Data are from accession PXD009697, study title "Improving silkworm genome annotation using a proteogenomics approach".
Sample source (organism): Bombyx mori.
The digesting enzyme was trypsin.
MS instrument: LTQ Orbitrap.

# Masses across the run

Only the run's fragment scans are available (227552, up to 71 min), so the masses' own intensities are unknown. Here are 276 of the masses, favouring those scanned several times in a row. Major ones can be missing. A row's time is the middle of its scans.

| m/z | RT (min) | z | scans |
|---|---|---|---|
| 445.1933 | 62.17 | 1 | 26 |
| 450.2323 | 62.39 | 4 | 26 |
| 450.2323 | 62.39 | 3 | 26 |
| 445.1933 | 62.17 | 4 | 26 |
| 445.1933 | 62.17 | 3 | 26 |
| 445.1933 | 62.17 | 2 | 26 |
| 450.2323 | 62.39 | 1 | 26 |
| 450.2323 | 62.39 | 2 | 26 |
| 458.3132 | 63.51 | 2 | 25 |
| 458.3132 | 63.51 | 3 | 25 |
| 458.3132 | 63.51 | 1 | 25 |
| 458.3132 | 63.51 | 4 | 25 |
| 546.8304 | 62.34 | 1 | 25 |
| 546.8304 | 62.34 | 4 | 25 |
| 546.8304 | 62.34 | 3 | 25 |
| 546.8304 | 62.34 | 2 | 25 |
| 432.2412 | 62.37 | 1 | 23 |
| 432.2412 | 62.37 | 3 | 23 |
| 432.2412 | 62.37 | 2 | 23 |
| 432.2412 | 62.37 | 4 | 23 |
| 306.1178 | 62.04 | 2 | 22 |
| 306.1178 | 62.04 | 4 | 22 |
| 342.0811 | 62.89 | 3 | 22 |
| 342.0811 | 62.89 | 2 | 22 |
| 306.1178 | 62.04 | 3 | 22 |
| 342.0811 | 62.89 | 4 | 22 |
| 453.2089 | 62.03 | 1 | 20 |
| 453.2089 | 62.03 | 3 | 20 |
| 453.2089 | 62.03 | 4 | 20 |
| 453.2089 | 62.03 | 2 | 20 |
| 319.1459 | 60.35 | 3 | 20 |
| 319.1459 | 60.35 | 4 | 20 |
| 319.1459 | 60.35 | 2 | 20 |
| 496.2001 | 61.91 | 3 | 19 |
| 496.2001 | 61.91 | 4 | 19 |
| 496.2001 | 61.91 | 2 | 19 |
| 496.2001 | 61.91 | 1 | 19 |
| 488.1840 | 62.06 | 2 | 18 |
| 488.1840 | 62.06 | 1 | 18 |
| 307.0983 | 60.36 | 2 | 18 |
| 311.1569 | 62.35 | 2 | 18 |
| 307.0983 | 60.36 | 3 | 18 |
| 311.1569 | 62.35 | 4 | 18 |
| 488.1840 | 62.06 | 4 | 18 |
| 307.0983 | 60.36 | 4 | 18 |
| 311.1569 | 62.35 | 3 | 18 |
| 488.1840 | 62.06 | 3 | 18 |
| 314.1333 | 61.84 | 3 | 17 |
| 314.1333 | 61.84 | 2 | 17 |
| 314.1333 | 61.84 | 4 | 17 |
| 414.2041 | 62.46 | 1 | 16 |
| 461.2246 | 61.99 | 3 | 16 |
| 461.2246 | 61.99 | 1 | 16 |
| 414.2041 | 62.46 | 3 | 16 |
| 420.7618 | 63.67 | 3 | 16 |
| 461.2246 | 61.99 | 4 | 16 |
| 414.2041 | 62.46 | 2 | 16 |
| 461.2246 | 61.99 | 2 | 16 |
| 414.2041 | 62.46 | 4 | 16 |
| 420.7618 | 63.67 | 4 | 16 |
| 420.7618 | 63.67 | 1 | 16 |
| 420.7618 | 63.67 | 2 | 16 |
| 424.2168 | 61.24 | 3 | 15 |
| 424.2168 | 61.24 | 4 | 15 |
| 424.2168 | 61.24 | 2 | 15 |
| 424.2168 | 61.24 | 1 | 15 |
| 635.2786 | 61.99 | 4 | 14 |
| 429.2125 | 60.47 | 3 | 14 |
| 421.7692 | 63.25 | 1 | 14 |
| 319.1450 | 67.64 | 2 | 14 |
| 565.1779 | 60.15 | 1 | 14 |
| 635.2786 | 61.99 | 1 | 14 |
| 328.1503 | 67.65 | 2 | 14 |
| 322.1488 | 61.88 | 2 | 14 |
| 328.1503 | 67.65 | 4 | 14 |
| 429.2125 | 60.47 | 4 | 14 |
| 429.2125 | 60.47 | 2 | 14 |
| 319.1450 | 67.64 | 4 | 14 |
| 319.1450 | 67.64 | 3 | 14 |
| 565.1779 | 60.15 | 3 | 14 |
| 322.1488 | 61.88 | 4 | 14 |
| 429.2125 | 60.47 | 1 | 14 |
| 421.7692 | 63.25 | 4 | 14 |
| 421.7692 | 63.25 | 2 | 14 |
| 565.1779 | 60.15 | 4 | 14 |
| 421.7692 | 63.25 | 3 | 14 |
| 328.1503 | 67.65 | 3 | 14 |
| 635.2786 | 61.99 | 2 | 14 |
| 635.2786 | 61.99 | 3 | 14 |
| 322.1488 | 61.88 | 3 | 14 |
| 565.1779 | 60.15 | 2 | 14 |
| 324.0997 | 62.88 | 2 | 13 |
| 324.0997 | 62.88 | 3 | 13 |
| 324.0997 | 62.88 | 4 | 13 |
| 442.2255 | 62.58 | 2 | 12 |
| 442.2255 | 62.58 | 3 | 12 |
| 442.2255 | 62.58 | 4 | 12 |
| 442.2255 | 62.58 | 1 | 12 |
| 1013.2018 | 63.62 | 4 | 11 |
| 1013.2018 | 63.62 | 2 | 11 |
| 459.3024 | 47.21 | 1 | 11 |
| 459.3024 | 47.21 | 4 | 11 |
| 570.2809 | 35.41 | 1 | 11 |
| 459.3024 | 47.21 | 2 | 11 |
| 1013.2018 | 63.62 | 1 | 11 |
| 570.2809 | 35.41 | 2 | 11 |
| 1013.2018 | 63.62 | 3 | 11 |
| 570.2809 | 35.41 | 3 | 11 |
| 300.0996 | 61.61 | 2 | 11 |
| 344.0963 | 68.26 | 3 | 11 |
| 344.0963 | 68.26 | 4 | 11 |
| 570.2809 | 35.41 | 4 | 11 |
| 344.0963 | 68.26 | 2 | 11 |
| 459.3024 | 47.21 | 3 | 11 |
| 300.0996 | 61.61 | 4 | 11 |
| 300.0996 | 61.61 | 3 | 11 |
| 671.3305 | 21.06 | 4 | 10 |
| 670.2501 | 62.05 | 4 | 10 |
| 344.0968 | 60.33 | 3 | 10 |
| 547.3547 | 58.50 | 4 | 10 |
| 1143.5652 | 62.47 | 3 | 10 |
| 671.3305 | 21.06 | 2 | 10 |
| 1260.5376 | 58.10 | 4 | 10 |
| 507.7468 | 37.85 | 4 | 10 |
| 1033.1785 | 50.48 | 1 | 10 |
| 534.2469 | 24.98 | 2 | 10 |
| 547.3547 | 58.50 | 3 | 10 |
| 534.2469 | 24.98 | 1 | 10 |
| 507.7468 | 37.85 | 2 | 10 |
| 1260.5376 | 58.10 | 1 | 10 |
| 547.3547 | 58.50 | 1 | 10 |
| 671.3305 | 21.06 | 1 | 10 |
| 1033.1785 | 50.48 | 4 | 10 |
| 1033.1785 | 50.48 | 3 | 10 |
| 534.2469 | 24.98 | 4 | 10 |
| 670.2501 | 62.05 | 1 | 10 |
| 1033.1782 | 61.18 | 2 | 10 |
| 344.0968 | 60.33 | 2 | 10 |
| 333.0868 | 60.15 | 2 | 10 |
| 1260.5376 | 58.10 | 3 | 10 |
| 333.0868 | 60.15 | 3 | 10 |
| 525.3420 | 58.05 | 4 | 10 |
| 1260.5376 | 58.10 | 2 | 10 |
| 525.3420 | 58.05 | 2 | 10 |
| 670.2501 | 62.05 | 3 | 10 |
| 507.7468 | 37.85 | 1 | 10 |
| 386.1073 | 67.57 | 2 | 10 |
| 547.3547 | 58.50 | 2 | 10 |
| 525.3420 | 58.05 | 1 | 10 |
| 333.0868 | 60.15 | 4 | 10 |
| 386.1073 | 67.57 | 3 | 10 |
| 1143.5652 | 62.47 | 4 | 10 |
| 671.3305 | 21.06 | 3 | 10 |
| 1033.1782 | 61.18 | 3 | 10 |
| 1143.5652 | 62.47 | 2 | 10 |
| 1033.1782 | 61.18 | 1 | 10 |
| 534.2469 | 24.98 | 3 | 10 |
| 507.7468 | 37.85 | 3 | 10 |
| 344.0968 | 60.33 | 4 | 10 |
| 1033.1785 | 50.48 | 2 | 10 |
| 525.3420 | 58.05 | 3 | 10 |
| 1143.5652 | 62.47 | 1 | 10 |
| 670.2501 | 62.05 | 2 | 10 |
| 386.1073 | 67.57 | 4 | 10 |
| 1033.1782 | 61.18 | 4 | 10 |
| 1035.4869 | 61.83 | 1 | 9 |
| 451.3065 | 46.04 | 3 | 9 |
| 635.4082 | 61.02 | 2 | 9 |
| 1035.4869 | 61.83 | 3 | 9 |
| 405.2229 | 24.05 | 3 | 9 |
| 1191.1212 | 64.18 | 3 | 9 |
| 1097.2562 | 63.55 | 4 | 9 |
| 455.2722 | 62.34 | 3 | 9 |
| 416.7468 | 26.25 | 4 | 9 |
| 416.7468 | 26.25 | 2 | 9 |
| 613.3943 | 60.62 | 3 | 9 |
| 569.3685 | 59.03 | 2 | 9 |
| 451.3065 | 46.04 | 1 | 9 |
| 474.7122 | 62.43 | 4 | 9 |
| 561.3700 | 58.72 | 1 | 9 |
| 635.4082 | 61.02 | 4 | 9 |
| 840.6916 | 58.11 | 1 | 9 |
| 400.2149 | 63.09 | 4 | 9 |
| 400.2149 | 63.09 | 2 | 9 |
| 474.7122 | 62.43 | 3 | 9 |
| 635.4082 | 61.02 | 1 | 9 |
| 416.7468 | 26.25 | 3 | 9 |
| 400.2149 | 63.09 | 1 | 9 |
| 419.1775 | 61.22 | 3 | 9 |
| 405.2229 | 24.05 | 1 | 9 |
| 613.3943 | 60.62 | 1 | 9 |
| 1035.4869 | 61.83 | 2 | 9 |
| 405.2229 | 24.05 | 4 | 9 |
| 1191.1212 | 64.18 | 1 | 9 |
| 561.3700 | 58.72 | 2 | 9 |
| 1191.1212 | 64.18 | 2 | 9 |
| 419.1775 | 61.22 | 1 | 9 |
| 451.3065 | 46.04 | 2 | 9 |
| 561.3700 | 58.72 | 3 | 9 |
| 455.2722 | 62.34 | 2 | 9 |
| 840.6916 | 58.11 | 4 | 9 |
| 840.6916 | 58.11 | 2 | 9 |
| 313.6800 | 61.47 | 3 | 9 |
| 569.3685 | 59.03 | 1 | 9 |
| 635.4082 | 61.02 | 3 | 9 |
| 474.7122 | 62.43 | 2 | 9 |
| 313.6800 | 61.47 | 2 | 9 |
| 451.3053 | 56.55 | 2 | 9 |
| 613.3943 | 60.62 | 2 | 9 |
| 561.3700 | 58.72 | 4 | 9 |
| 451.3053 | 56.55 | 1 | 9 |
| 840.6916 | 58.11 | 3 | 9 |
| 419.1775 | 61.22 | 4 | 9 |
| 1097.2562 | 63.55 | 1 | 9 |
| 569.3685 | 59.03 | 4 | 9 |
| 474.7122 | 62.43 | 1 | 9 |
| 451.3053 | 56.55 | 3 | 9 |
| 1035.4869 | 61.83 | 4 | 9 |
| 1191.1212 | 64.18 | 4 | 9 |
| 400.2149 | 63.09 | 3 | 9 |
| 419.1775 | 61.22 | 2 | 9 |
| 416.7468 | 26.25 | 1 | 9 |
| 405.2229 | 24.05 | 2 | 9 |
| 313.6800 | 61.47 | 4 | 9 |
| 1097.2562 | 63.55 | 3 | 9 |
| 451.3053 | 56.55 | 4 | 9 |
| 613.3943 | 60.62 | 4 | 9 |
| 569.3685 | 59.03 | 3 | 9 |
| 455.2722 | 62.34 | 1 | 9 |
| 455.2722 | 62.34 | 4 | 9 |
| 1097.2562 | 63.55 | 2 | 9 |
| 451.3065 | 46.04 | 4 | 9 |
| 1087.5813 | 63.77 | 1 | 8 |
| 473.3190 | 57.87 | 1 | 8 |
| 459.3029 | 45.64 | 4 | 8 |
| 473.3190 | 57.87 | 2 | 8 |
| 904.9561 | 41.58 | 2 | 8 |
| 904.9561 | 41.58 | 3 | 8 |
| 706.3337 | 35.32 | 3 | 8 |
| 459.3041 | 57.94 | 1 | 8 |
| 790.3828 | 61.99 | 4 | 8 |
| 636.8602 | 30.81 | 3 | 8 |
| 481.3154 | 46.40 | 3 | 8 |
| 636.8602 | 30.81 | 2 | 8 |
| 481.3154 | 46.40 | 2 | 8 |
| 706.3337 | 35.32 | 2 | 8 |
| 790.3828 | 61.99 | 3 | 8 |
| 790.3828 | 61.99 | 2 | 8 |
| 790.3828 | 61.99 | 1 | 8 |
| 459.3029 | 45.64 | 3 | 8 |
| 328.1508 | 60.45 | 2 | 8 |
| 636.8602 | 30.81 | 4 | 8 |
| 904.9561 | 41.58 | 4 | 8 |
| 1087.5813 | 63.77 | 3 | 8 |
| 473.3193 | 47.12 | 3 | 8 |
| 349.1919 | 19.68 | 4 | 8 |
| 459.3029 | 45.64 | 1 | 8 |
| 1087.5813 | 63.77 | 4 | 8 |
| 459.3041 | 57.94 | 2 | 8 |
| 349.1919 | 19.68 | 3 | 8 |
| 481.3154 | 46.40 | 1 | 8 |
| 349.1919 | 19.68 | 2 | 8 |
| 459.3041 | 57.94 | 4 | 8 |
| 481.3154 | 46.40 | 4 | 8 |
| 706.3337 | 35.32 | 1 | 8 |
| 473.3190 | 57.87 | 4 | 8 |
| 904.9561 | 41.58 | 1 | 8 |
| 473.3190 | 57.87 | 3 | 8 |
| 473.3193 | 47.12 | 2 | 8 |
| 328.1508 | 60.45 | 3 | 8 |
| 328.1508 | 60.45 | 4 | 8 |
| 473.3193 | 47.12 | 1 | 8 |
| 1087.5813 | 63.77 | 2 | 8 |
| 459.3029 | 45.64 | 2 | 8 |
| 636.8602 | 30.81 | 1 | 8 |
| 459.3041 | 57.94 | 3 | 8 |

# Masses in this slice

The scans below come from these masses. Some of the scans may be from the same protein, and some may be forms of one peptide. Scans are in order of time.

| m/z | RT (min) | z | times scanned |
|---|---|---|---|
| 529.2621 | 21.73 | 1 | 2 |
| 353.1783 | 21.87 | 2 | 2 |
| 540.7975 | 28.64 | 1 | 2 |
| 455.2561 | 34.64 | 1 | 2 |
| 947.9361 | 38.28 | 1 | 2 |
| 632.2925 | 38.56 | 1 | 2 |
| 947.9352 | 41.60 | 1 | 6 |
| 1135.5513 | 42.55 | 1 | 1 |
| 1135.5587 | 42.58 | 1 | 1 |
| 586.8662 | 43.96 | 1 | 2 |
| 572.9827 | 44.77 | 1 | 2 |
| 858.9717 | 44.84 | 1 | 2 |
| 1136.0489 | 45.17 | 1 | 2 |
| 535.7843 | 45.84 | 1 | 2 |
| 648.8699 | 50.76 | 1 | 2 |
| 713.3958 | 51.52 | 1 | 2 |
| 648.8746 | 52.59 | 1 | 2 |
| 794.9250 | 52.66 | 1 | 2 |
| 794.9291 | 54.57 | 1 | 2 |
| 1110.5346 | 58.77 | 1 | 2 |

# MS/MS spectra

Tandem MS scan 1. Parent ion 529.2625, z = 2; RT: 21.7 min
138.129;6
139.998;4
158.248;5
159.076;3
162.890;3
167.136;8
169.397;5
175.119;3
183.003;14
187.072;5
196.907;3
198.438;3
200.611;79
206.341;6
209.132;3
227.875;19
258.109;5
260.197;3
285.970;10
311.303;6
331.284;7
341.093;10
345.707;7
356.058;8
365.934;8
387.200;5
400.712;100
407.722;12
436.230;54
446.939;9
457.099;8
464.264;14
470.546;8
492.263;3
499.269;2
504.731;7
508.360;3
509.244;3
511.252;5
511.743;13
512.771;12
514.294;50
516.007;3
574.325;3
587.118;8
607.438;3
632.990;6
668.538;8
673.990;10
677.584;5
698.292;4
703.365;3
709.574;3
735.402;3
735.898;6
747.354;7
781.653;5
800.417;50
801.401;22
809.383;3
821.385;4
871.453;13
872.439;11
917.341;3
Peptide: GQ(+0.98)APQ(+0.98)AENLK [high, 90%]
Source protein: Apolipophorins (A0A8R2AHC4)
Interpreted peaks: 159.08 (a(2)); 187.07 (b(2)); 258.11 (b(3)); 260.20 (y(2)); 400.71 (y(7)^2+); 436.23 (y(8)^2+); 574.33 (y(5)); 703.37 (y(6)); 800.42 (y(7)); 871.45 (y(8))

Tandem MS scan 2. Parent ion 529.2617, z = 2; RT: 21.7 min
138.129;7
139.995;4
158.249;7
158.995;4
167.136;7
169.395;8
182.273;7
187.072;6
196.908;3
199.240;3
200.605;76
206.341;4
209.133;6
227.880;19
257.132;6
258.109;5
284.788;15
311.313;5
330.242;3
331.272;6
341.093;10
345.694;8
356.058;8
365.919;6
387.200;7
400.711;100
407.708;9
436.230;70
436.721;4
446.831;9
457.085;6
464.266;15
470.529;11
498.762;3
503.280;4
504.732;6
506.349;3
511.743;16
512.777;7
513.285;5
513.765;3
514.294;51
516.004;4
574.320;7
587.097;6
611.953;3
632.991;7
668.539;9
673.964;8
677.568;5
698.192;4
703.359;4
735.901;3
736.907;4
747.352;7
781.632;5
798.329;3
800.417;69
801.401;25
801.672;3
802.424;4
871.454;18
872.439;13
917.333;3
Same precursor as scan 1 and at about the same time. Shared peaks include scan 1's b(2), b(3), y(5), y(6), y(7), y(7)^2+, y(8) and y(8)^2+.
Peptide: GQ(+0.98)APQ(+0.98)AENLK [very high, 99%]
Source protein: Apolipophorins (A0A8R2AHC4)
Interpreted peaks: 187.07 (b(2)); 258.11 (b(3)); 400.71 (y(7)^2+); 436.23 (y(8)^2+); 503.28 (y(4)); 574.32 (y(5)); 703.36 (y(6)); 798.33 (b(8)); 800.42 (y(7)); 871.45 (y(8))

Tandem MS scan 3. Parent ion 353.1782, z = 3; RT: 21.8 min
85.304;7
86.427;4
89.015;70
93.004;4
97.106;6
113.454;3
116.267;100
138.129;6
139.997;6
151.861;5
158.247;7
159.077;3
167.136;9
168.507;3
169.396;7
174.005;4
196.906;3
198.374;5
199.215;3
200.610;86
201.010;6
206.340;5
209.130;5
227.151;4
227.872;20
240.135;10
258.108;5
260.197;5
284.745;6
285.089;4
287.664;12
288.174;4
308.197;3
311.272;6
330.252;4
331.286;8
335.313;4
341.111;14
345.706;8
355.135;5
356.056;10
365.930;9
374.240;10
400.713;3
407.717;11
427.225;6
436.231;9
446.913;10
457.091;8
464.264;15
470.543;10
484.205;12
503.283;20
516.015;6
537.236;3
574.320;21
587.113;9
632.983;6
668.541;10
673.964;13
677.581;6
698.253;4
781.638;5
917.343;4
Same neutral mass as scan 1, at another charge and at about the same time. The peaks in common include scan 1's b(3), y(2), y(5), y(7)^2+ and y(8)^2+.
Peptide: GQ(+0.98)APQ(+0.98)AENLK [high, 95%]
Source protein: Apolipophorins (A0A8R2AHC4)
Interpreted peaks: 159.08 (a(2)); 258.11 (b(3)); 260.20 (y(2)); 287.66 (y(5)^2+); 374.24 (y(3)); 400.71 (y(7)^2+); 427.23 (y(8)-H2O^2+); 436.23 (y(8)^2+); 484.21 (b(5)); 503.28 (y(4)); 537.24 (b(6)-H2O); 574.32 (y(5))

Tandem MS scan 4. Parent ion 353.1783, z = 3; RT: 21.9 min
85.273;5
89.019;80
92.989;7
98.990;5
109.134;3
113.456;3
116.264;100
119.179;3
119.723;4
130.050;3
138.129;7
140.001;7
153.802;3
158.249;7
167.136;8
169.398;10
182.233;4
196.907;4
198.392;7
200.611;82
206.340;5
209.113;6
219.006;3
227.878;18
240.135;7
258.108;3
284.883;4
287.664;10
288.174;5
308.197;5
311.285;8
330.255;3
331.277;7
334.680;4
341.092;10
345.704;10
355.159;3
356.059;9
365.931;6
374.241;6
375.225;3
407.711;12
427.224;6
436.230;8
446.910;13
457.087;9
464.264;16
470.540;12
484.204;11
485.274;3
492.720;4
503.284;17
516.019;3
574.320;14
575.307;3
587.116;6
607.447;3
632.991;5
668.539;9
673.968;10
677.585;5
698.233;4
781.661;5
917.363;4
Peptide: GQ(+0.98)APQ(+0.98)AENLK [low, 45%]
Source protein: Apolipophorins (A0A8R2AHC4), if the peptide is right
Interpreted peaks: 258.11 (b(3)); 287.66 (y(5)^2+); 355.16 (b(4)); 374.24 (y(3)); 427.22 (y(8)-H2O^2+); 436.23 (y(8)^2+); 484.20 (b(5)); 485.27 (y(4)-H2O); 503.28 (y(4)); 574.32 (y(5))

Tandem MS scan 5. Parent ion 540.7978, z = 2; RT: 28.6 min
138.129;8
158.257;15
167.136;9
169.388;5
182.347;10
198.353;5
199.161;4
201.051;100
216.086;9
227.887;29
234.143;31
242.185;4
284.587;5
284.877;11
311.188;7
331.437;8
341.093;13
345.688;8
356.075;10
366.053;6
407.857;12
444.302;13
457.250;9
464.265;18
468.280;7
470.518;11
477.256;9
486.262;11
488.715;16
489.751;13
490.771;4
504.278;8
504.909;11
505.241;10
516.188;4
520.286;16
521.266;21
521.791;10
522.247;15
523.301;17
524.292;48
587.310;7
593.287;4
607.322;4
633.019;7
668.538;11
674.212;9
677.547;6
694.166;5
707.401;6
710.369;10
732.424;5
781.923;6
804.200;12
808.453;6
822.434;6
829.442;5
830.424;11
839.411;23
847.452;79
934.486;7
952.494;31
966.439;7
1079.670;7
Peptide: KLEFTIN(+0.98)SK [very high, 99%]
Source protein: Apolipophorins (A0A8R2AHC4)
Interpreted peaks: 234.14 (y(2)); 242.19 (b(2)); 710.37 (y(6)); 732.42 (b(6)); 829.44 (b(7)-H2O); 830.42 (b(7)-NH3); 839.41 (y(7)); 847.45 (b(7)); 934.49 (b(8)); 952.49 (y(8))

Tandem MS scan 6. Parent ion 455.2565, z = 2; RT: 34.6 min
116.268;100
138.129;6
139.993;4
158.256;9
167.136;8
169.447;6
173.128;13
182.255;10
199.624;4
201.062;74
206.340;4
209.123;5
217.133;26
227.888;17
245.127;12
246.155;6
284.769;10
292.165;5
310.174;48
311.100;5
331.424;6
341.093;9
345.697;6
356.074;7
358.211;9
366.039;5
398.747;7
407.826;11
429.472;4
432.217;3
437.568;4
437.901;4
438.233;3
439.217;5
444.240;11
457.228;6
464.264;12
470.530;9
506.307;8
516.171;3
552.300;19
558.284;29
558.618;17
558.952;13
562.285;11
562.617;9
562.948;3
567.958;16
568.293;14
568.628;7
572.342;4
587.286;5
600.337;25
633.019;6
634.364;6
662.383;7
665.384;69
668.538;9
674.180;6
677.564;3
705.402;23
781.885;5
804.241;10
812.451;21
Peptide: PFILEYK [high, 95%]
Source protein: Apolipophorins (A0A8R2AHC4)
Interpreted peaks: 217.13 (a(2)); 245.13 (b(2)); 292.17 (y(2)-H2O); 310.17 (y(2)); 358.21 (b(3)); 439.22 (y(3)); 552.30 (y(4)); 572.34 (a(5)); 600.34 (b(5)); 665.38 (y(5)); 812.45 (y(6))

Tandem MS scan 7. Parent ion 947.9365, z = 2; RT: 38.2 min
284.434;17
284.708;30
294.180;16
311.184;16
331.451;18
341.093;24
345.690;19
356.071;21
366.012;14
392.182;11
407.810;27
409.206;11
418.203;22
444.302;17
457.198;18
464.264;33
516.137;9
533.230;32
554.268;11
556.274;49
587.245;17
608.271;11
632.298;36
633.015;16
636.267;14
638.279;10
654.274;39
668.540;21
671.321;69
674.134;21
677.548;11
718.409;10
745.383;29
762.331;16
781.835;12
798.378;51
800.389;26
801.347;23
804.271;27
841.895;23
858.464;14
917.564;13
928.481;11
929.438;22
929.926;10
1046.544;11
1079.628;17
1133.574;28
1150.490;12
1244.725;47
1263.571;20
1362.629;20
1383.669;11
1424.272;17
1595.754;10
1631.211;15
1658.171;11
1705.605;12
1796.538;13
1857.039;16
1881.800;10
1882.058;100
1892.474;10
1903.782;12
Peptide: N(+0.98)PSPDSYSSTLIVDADGR [high, 95%]
Source protein: Apolipophorins (A0A8R2AHC4)
Interpreted peaks: 418.20 (y(4)); 533.23 (y(5)); 632.30 (y(6)); 745.38 (y(7)); 798.38 (y(15)^2+); 841.90 (y(16)^2+); 858.46 (y(8)); 1046.54 (y(10)); 1133.57 (y(11)); 1150.49 (b(11)); 1263.57 (b(12)); 1362.63 (b(13)); 1383.67 (y(13)); 1595.75 (y(15))

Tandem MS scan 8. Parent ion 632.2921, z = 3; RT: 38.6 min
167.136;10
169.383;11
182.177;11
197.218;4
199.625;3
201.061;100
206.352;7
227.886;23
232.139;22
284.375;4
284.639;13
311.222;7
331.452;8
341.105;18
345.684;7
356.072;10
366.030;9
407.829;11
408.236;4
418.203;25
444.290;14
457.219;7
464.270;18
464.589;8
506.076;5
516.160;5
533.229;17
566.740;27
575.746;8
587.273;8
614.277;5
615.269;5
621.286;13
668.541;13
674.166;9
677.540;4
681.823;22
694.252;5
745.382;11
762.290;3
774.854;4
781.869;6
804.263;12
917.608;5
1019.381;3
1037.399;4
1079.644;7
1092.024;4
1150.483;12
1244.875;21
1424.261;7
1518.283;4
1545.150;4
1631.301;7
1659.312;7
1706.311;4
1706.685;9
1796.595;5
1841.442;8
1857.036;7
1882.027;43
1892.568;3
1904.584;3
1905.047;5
The same neutral mass as scan 7, at another charge and at about the same time. The peaks in common include that scan's b(11), y(4), y(5) and y(7).
Peptide: N(+0.98)PSPDSYSSTLIVDADGR [high, 85%]
Source protein: Apolipophorins (A0A8R2AHC4)
Interpreted peaks: 232.14 (y(2)); 418.20 (y(4)); 533.23 (y(5)); 615.27 (y(6)-NH3); 745.38 (y(7)); 762.29 (b(7)); 1019.38 (b(10)-H2O); 1037.40 (b(10)); 1150.48 (b(11))

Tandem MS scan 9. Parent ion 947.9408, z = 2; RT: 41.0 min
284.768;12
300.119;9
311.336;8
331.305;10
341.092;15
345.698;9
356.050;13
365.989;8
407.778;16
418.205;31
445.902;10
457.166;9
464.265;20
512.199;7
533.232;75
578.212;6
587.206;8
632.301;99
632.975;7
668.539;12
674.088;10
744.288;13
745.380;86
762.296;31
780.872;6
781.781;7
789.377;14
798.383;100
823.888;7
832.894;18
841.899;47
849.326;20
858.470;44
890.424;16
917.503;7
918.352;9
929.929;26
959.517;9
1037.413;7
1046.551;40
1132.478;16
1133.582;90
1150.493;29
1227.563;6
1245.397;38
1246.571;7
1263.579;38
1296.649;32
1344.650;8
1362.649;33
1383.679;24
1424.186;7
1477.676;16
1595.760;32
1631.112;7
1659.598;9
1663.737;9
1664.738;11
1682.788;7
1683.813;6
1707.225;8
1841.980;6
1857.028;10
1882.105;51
The same precursor as scan 7, but 3 min later. The peaks in common include scan 7's y(7), y(8), y(10), y(11), y(13), y(15), y(15)^2+ and y(16)^2+.
Peptide: N(+0.98)PSPDSYSSTLIVDADGR [very high, 99%]
Source protein: Apolipophorins (A0A8R2AHC4)
Interpreted peaks: 300.12 (b(3)); 418.21 (y(4)); 512.20 (b(5)); 533.23 (y(5)); 632.30 (y(6)); 744.29 (b(7)-H2O); 745.38 (y(7)); 762.30 (b(7)); 789.38 (y(15)-H2O^2+); 798.38 (y(15)^2+); 832.89 (y(16)-H2O^2+); 841.90 (y(16)^2+); 849.33 (b(8)); 858.47 (y(8)); 890.42 (y(17)^2+); 918.35 (b(9)-H2O); 959.52 (y(9)); 1037.41 (b(10)); 1046.55 (y(10)); 1132.48 (b(11)-H2O); 1133.58 (y(11)); 1150.49 (b(11)); 1263.58 (b(12)); 1296.65 (y(12)); 1362.65 (b(13)); 1383.68 (y(13)); 1477.68 (b(14)); 1595.76 (y(15)); 1663.74 (b(16)); 1664.74 (b(16) isotope); 1682.79 (y(16))

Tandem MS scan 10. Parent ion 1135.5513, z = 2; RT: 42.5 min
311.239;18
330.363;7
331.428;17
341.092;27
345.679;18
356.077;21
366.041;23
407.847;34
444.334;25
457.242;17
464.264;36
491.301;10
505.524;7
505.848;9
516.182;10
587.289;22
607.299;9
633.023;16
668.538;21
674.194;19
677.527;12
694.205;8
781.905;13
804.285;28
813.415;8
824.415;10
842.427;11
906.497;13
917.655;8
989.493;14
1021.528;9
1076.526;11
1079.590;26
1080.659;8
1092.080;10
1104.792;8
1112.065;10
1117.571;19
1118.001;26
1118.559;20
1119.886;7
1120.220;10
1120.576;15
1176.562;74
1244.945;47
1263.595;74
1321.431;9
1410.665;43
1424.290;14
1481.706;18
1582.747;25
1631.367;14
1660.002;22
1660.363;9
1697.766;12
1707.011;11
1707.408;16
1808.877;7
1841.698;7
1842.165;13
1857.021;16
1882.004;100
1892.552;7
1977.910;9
Peptide: SATISLDTAFSPHENYLQ(+0.98)FK [very low, 25%]; alternatively SATISLDTAFSPHEN(+0.98)YLQFK [very low, 10%]
Source protein: Apolipophorins (A0A8R2AHC4), if the peptide is right
Interpreted peaks for the leading candidate: 813.42 (y(6)); 842.43 (b(9)-H2O); 989.49 (b(10)-H2O); 1076.53 (b(11)-H2O); 1176.56 (y(9)); 1263.60 (y(10)); 1410.67 (y(11)); 1481.71 (y(12)); 1582.75 (y(13)); 1697.77 (y(14))

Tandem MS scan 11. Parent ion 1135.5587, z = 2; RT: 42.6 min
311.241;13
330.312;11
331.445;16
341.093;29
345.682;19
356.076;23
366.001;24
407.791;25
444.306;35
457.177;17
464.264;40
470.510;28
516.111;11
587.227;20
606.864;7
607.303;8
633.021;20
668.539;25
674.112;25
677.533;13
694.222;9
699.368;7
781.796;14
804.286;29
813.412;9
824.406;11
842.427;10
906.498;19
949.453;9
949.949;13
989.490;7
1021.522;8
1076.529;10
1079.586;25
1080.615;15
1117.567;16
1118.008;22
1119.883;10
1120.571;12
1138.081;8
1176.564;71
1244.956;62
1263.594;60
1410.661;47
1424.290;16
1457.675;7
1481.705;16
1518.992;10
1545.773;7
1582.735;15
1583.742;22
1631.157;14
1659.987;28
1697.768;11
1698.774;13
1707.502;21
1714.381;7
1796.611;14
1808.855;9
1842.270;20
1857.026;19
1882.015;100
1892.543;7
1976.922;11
Peptide: SATISLDTAFSPHENYLQ(+0.98)FK [high, 95%]
Source protein: Apolipophorins (A0A8R2AHC4)
Interpreted peaks: 699.37 (y(5)); 813.41 (y(6)); 842.43 (b(9)-H2O); 949.45 (y(16)^2+); 949.95 (y(16)^2+ isotope); 989.49 (b(10)-H2O); 1076.53 (b(11)-H2O); 1176.56 (y(9)); 1263.59 (y(10)); 1410.66 (y(11)); 1457.68 (b(14)); 1481.71 (y(12)); 1582.74 (y(13)); 1583.74 (y(13) isotope); 1697.77 (y(14)); 1698.77 (y(14) isotope); 1976.92 (b(18))

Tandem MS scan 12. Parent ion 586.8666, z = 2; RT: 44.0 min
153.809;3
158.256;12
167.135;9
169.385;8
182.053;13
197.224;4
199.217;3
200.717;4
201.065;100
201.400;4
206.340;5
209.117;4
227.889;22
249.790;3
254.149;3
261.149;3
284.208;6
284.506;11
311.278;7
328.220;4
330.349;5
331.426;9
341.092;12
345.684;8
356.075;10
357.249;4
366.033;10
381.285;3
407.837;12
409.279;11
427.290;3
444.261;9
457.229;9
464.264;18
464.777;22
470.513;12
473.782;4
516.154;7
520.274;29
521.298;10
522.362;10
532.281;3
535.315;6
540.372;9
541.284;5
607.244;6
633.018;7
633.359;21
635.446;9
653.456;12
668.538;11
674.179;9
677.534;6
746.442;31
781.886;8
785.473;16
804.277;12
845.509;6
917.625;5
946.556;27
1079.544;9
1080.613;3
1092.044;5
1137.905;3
Peptide: ILTVILPFEK [very high, 99%]
Source protein: Apolipophorins (A0A8R2AHC4)
Interpreted peaks: 328.22 (b(3)); 409.28 (b(4)-H2O); 427.29 (b(4)); 464.78 (y(8)-H2O^2+); 473.78 (y(8)^2+); 520.27 (y(4)); 522.36 (b(5)-H2O); 540.37 (b(5)); 633.36 (y(5)); 635.45 (b(6)-H2O); 653.46 (b(6)); 746.44 (y(6)); 845.51 (y(7)); 946.56 (y(8))

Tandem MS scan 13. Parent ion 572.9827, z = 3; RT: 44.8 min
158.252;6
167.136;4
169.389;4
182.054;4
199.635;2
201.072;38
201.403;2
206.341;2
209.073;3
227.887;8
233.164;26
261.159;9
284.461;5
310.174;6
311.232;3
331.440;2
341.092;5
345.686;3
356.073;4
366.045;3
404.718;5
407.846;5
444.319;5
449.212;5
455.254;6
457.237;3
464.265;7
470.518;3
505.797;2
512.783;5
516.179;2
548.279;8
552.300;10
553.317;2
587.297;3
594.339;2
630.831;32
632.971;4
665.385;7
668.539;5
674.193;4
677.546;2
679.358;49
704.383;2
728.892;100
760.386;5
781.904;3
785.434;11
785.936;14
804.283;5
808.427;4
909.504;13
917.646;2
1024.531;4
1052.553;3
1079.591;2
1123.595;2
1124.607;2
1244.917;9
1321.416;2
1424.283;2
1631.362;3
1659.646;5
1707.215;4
Against scan 6, this peptide measures about 807.43 Da heavier. Shared peaks include scan 6's y(2), y(4) and y(5). Shifted by that mass: that scan's b(2) to 1052.55 (b(9) here).
Peptide: FLVPHVDPFILEYK [very high, 99%]
Source protein: Apolipophorins (A0A8R2AHC4)
Interpreted peaks: 233.16 (a(2)); 261.16 (b(2)); 310.17 (y(2)); 404.72 (b(7)^2+); 449.21 (internal PHVD); 455.25 (y(7)^2+); 552.30 (y(4)); 594.34 (b(5)); 630.83 (y(10)^2+); 665.39 (y(5)); 679.36 (y(11)^2+); 704.38 (b(12)^2+); 728.89 (y(12)^2+); 785.43 (y(13)^2+); 785.94 (y(13)^2+ isotope); 808.43 (b(7)); 909.50 (y(7)); 1024.53 (y(8)); 1052.55 (b(9)); 1123.60 (y(9)); 1124.61 (y(9) isotope)

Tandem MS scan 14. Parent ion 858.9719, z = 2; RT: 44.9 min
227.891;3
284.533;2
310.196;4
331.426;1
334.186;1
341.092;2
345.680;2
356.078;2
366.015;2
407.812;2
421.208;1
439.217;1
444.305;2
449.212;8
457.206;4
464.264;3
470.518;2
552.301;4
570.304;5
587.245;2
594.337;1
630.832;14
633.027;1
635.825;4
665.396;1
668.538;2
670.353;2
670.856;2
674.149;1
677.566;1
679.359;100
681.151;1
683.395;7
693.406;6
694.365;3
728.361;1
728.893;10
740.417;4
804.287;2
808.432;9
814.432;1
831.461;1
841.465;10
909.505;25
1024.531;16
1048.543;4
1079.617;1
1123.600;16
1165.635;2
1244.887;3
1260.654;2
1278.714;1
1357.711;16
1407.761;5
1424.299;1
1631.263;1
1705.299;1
The same neutral mass as scan 13, in a different charge state and at about the same time. Recurring here: that scan's b(7), y(4), y(7), y(8), y(9), y(10)^2+, y(11)^2+ and y(12)^2+.
Peptide: FLVPHVDPFILEYK [very high, 99%]
Source protein: Apolipophorins (A0A8R2AHC4)
Interpreted peaks: 334.19 (internal VPH); 421.21 (y(3)-H2O); 439.22 (y(3)); 449.21 (internal PHVD); 552.30 (y(4)); 594.34 (b(5)); 630.83 (y(10)^2+); 670.35 (y(11)-H2O^2+); 670.86 (y(11)-H2O^2+ isotope); 679.36 (y(11)^2+); 693.41 (b(6)); 728.89 (y(12)^2+); 808.43 (b(7)); 909.51 (y(7)); 1024.53 (y(8)); 1123.60 (y(9)); 1165.64 (b(10)); 1260.65 (y(10)); 1278.71 (b(11)); 1357.71 (y(11)); 1407.76 (b(12))

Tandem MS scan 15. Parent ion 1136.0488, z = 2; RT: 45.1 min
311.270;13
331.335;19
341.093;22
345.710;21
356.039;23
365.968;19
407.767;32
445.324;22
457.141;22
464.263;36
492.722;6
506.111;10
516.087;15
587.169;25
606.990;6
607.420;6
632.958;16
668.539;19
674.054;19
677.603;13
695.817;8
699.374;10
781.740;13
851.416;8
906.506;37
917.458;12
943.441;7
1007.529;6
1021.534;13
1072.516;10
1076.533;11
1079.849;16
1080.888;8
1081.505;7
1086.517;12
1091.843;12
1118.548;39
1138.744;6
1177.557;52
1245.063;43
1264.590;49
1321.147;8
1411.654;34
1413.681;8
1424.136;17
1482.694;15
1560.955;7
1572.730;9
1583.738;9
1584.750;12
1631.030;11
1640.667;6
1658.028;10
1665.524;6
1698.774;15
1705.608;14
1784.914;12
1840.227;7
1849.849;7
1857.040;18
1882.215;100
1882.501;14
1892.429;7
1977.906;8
Compared with scan 11, the neutral mass is about 0.98 Da heavier. Shared peaks include that scan's y(5). Moved by the same mass: scan 11's b(18) to 1977.91, y(9) to 1177.56, y(10) to 1264.59, y(11) to 1411.65, y(12) to 1482.69.
Peptide: SATISLDTAFSPHEN(+0.98)YLQ(+0.98)FK [high, 85%]
Source protein: Apolipophorins (A0A8R2AHC4)
Interpreted peaks: 699.37 (y(5)); 943.44 (y(7)); 1076.53 (b(11)-H2O); 1177.56 (y(9)); 1264.59 (y(10)); 1411.65 (y(11)); 1482.69 (y(12)); 1572.73 (b(15)); 1583.74 (y(13)); 1584.75 (y(13) isotope); 1698.77 (y(14)); 1977.91 (b(18))

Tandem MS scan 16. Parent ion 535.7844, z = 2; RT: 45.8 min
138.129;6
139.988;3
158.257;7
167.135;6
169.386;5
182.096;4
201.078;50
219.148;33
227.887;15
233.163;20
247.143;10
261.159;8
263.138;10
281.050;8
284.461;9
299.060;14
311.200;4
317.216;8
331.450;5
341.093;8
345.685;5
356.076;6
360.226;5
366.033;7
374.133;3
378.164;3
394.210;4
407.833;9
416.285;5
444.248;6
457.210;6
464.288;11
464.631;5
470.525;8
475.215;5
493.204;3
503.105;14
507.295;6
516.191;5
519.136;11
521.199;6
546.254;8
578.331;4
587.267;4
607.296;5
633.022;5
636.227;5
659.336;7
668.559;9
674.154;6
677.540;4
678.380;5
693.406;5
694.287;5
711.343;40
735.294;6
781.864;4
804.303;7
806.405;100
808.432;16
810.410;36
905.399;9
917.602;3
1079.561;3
Against scan 13, the neutral mass is about 646.37 Da lighter. Shared peaks include scan 13's b(2) and b(7). Moved by the same mass: that scan's y(7) to 263.14 (y(2) here), y(8) to 378.16 (y(3) here).
Peptide: FLVPHVDPF [high, 90%]
Source protein: Apolipophorins (A0A8R2AHC4)
Interpreted peaks: 233.16 (a(2)); 261.16 (b(2)); 263.14 (y(2)); 360.23 (b(3)); 378.16 (y(3)); 693.41 (b(6)); 711.34 (y(6)); 808.43 (b(7)); 810.41 (y(7))

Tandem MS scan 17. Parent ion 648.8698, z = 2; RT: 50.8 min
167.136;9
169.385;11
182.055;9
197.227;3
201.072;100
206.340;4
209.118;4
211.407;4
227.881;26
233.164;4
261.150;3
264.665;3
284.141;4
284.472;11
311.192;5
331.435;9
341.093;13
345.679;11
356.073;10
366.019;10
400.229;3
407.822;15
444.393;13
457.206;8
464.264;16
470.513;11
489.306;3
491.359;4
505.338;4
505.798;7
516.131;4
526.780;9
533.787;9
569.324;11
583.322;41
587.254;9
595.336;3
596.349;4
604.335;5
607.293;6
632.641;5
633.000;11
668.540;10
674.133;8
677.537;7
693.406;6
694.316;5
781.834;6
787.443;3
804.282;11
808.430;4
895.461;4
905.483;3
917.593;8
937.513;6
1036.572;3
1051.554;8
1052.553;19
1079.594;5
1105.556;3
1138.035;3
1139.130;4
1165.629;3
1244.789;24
Relative to scan 16, this peptide measures about 226.17 Da heavier. Shared peaks include scan 16's b(6) and b(7). Shifted by that mass: scan 16's y(2) to 489.31 (y(4) here), y(3) to 604.34 (y(5) here), y(6) to 937.51 (y(8) here), y(7) to 1036.57 (y(9) here).
Peptide: FLVPHVDPFIL [very high, 99%]
Source protein: Apolipophorins (A0A8R2AHC4)
Interpreted peaks: 233.16 (a(2)); 489.31 (y(4)); 526.78 (b(9)^2+); 583.32 (b(10)^2+); 604.34 (y(5)); 693.41 (b(6)); 808.43 (b(7)); 905.48 (b(8)); 937.51 (y(8)); 1036.57 (y(9)); 1052.55 (b(9)); 1165.63 (b(10))

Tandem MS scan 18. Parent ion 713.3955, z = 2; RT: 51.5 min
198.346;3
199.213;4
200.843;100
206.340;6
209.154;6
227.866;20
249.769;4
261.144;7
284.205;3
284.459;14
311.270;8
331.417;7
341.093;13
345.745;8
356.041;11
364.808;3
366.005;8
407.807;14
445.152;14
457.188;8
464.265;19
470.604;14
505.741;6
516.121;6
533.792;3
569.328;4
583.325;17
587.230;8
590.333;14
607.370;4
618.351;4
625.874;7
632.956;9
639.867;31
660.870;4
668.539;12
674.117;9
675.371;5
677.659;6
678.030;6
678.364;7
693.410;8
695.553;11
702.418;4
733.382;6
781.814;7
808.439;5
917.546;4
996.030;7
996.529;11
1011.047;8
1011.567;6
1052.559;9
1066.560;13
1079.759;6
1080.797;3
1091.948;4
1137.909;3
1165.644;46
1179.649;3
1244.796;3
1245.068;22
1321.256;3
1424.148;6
Relative to scan 17, this peptide measures about 129.05 Da heavier. The peaks in common include that scan's b(6), b(7), b(9), b(10) and b(10)^2+. Shifted by that mass: scan 17's y(4) to 618.35 (y(5) here), y(5) to 733.38 (y(6) here), y(8) to 1066.56 (y(9) here).
Peptide: FLVPHVDPFILE [low, 50%]; alternatively FVLPHVDPFILE [low, 45%]
Source protein: Apolipophorins (A0A8R2AHC4), if the peptide is right
Interpreted peaks for the leading candidate: 261.14 (y(2)); 583.33 (b(10)^2+); 618.35 (y(5)); 639.87 (b(11)^2+); 693.41 (b(6)); 733.38 (y(6)); 808.44 (b(7)); 1052.56 (b(9)); 1066.56 (y(9)); 1165.64 (b(10))

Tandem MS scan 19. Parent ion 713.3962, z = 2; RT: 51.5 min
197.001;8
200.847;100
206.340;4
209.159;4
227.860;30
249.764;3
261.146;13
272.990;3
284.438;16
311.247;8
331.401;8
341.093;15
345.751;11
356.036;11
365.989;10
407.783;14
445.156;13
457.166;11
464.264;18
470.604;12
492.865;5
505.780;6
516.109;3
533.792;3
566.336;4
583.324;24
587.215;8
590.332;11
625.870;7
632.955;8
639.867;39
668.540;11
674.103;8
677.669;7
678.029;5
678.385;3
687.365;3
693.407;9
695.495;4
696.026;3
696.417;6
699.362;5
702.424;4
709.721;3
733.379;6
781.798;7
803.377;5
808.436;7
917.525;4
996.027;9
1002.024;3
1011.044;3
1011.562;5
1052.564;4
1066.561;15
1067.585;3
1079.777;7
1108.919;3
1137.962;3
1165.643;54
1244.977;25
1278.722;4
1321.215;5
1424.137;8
Against scan 17, this peptide measures about 129.05 Da heavier. The peaks in common include scan 17's b(6), b(7), b(9), b(10) and b(10)^2+. Moved by the same mass: scan 17's y(5) to 733.38 (y(6) here), y(8) to 1066.56 (y(9) here).
Peptide: FLVPHVDPFILE [high, 90%]
Source protein: Apolipophorins (A0A8R2AHC4)
Interpreted peaks: 261.15 (y(2)); 583.32 (b(10)^2+); 639.87 (b(11)^2+); 693.41 (b(6)); 733.38 (y(6)); 808.44 (b(7)); 1052.56 (b(9)); 1066.56 (y(9)); 1165.64 (b(10)); 1278.72 (b(11))

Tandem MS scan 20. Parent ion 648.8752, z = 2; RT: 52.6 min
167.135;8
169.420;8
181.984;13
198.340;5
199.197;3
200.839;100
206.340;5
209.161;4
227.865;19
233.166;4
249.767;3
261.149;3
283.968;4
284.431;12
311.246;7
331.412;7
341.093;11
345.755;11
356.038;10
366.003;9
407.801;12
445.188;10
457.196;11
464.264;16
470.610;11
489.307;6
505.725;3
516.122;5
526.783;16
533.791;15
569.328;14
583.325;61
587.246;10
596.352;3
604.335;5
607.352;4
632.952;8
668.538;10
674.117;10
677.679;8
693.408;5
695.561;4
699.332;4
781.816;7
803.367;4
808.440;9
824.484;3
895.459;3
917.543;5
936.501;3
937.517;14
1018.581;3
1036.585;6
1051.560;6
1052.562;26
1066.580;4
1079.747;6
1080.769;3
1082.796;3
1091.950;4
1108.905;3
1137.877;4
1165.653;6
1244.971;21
The same precursor as scan 17, but 2 min later. The peaks in common include that scan's b(9), b(9)^2+, b(10), b(10)^2+, y(4), y(5), y(8) and y(9).
Peptide: FLVPHVDPFIL [very high, 98%]
Source protein: Apolipophorins (A0A8R2AHC4)
Interpreted peaks: 233.17 (a(2)); 489.31 (y(4)); 526.78 (b(9)^2+); 583.33 (b(10)^2+); 604.34 (y(5)); 693.41 (b(6)); 808.44 (b(7)); 937.52 (y(8)); 1018.58 (y(9)-H2O); 1036.59 (y(9)); 1052.56 (b(9)); 1165.65 (b(10))

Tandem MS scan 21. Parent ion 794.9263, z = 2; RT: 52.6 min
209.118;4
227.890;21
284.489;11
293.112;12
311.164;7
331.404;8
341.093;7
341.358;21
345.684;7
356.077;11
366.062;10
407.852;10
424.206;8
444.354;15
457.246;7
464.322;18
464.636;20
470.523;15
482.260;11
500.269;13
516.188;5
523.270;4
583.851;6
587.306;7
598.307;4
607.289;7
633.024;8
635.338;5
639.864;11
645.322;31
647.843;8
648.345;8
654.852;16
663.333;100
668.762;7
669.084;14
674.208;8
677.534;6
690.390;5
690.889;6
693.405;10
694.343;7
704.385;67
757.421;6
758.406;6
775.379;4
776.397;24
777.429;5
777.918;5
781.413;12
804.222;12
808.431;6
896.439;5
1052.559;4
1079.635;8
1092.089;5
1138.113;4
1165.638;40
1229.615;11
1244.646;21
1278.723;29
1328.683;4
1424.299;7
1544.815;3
Relative to scan 13, this peptide measures about 128.09 Da lighter. Recurring here: that scan's b(7), b(9) and b(12)^2+. Moved by the same mass: that scan's y(4) to 424.21 (y(3) here), y(7) to 781.41 (y(6) here), y(8) to 896.44 (y(7) here).
Peptide: FLVPHVDPFILEY [very high, 99%]
Source protein: Apolipophorins (A0A8R2AHC4)
Interpreted peaks: 293.11 (y(2)-H2O); 424.21 (y(3)); 639.86 (b(11)^2+); 693.41 (b(6)); 704.39 (b(12)^2+); 781.41 (y(6)); 808.43 (b(7)); 896.44 (y(7)); 1052.56 (b(9)); 1165.64 (b(10)); 1229.62 (y(10)); 1278.72 (b(11)); 1328.68 (y(11))

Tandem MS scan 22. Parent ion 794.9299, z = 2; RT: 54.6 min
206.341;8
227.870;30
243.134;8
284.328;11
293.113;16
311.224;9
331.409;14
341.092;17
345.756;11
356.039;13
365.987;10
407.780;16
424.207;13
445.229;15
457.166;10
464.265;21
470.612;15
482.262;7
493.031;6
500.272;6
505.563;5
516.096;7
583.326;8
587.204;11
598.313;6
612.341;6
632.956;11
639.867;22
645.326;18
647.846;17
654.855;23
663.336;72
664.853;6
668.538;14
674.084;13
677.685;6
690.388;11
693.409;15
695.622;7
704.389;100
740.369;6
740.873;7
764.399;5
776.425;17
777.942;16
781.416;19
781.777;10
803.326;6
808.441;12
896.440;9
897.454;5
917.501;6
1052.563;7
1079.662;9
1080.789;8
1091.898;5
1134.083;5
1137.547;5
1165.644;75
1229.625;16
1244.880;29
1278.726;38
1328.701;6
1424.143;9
Same precursor as scan 21, but 2 min later. Recurring here: that scan's b(11), b(11)^2+, b(12)^2+, y(3), y(6), y(7), y(10) and y(11).
Peptide: FLVPHVDPFILEY [high, 90%]
Source protein: Apolipophorins (A0A8R2AHC4)
Interpreted peaks: 293.11 (y(2)-H2O); 424.21 (y(3)); 583.33 (b(10)^2+); 639.87 (b(11)^2+); 664.85 (y(11)^2+); 693.41 (b(6)); 704.39 (b(12)^2+); 781.42 (y(6)); 808.44 (b(7)); 896.44 (y(7)); 1052.56 (b(9)); 1165.64 (b(10)); 1229.63 (y(10)); 1278.73 (b(11)); 1328.70 (y(11))

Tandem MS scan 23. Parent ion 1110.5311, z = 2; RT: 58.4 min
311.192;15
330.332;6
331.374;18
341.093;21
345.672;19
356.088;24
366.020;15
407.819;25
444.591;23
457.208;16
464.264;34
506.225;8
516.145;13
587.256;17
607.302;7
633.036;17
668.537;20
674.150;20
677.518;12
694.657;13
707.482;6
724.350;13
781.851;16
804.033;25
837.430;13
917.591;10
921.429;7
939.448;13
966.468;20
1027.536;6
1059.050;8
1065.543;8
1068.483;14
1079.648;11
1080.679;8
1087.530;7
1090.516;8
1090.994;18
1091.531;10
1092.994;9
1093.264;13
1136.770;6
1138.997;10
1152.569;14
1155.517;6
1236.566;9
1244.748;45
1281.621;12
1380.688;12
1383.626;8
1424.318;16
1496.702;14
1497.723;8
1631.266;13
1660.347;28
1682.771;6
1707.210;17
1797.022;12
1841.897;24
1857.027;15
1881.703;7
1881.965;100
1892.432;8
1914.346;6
Peptide: DFAEYTLVESVQ(+0.98)IN(+0.98)ADLYK [high, 90%]
Source protein: Apolipophorins (A0A8R2AHC4)
Interpreted peaks: 724.35 (y(6)); 837.43 (y(7)); 921.43 (b(8)-H2O); 939.45 (b(8)); 966.47 (y(8)); 1065.54 (y(9)); 1068.48 (b(9)); 1152.57 (y(10)); 1155.52 (b(10)); 1236.57 (b(11)-H2O); 1281.62 (y(11)); 1380.69 (y(12)); 1383.63 (b(12)); 1496.70 (b(13)); 1682.77 (b(15))

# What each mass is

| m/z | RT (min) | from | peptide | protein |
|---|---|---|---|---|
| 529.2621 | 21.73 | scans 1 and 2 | GQ(+0.98)APQ(+0.98)AENLK | Apolipophorins (A0A8R2AHC4) |
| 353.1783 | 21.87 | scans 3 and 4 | GQ(+0.98)APQ(+0.98)AENLK | Apolipophorins (A0A8R2AHC4) |
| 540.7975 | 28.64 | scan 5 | KLEFTIN(+0.98)SK | Apolipophorins (A0A8R2AHC4) |
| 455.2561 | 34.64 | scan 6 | PFILEYK | Apolipophorins (A0A8R2AHC4) |
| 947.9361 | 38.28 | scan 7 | N(+0.98)PSPDSYSSTLIVDADGR | Apolipophorins (A0A8R2AHC4) |
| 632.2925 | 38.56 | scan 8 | N(+0.98)PSPDSYSSTLIVDADGR | Apolipophorins (A0A8R2AHC4) |
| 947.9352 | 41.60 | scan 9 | N(+0.98)PSPDSYSSTLIVDADGR | Apolipophorins (A0A8R2AHC4) |
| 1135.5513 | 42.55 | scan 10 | SATISLDTAFSPHENYLQ(+0.98)FK (only a guess) | Apolipophorins (A0A8R2AHC4), if the peptide is right |
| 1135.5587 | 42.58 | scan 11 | SATISLDTAFSPHENYLQ(+0.98)FK | Apolipophorins (A0A8R2AHC4) |
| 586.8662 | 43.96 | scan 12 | ILTVILPFEK | Apolipophorins (A0A8R2AHC4) |
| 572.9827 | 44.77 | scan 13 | FLVPHVDPFILEYK | Apolipophorins (A0A8R2AHC4) |
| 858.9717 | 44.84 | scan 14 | FLVPHVDPFILEYK | Apolipophorins (A0A8R2AHC4) |
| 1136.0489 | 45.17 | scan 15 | SATISLDTAFSPHEN(+0.98)YLQ(+0.98)FK | Apolipophorins (A0A8R2AHC4) |
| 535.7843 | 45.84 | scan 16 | FLVPHVDPF | Apolipophorins (A0A8R2AHC4) |
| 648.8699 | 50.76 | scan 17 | FLVPHVDPFIL | Apolipophorins (A0A8R2AHC4) |
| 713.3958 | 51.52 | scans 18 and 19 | FLVPHVDPFILE | Apolipophorins (A0A8R2AHC4) |
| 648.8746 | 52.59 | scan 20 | FLVPHVDPFIL | Apolipophorins (A0A8R2AHC4) |
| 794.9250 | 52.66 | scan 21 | FLVPHVDPFILEY | Apolipophorins (A0A8R2AHC4) |
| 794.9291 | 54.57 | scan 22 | FLVPHVDPFILEY | Apolipophorins (A0A8R2AHC4) |
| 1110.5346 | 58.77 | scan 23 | DFAEYTLVESVQ(+0.98)IN(+0.98)ADLYK | Apolipophorins (A0A8R2AHC4) |

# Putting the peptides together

- Scans 1, 2, 3, 5, 6, 7, 8, 9, 11, 12, 13, 14, 15, 16, 17, 19, 20, 21, 22 and 23: 12 peptides of Apolipophorins (A0A8R2AHC4). These scans cover residues 1706-1715, 1734-1752, 1770-1783 and 1808-1864 of its 3317 residues. Scans 4, 10 and 18 may belong here too.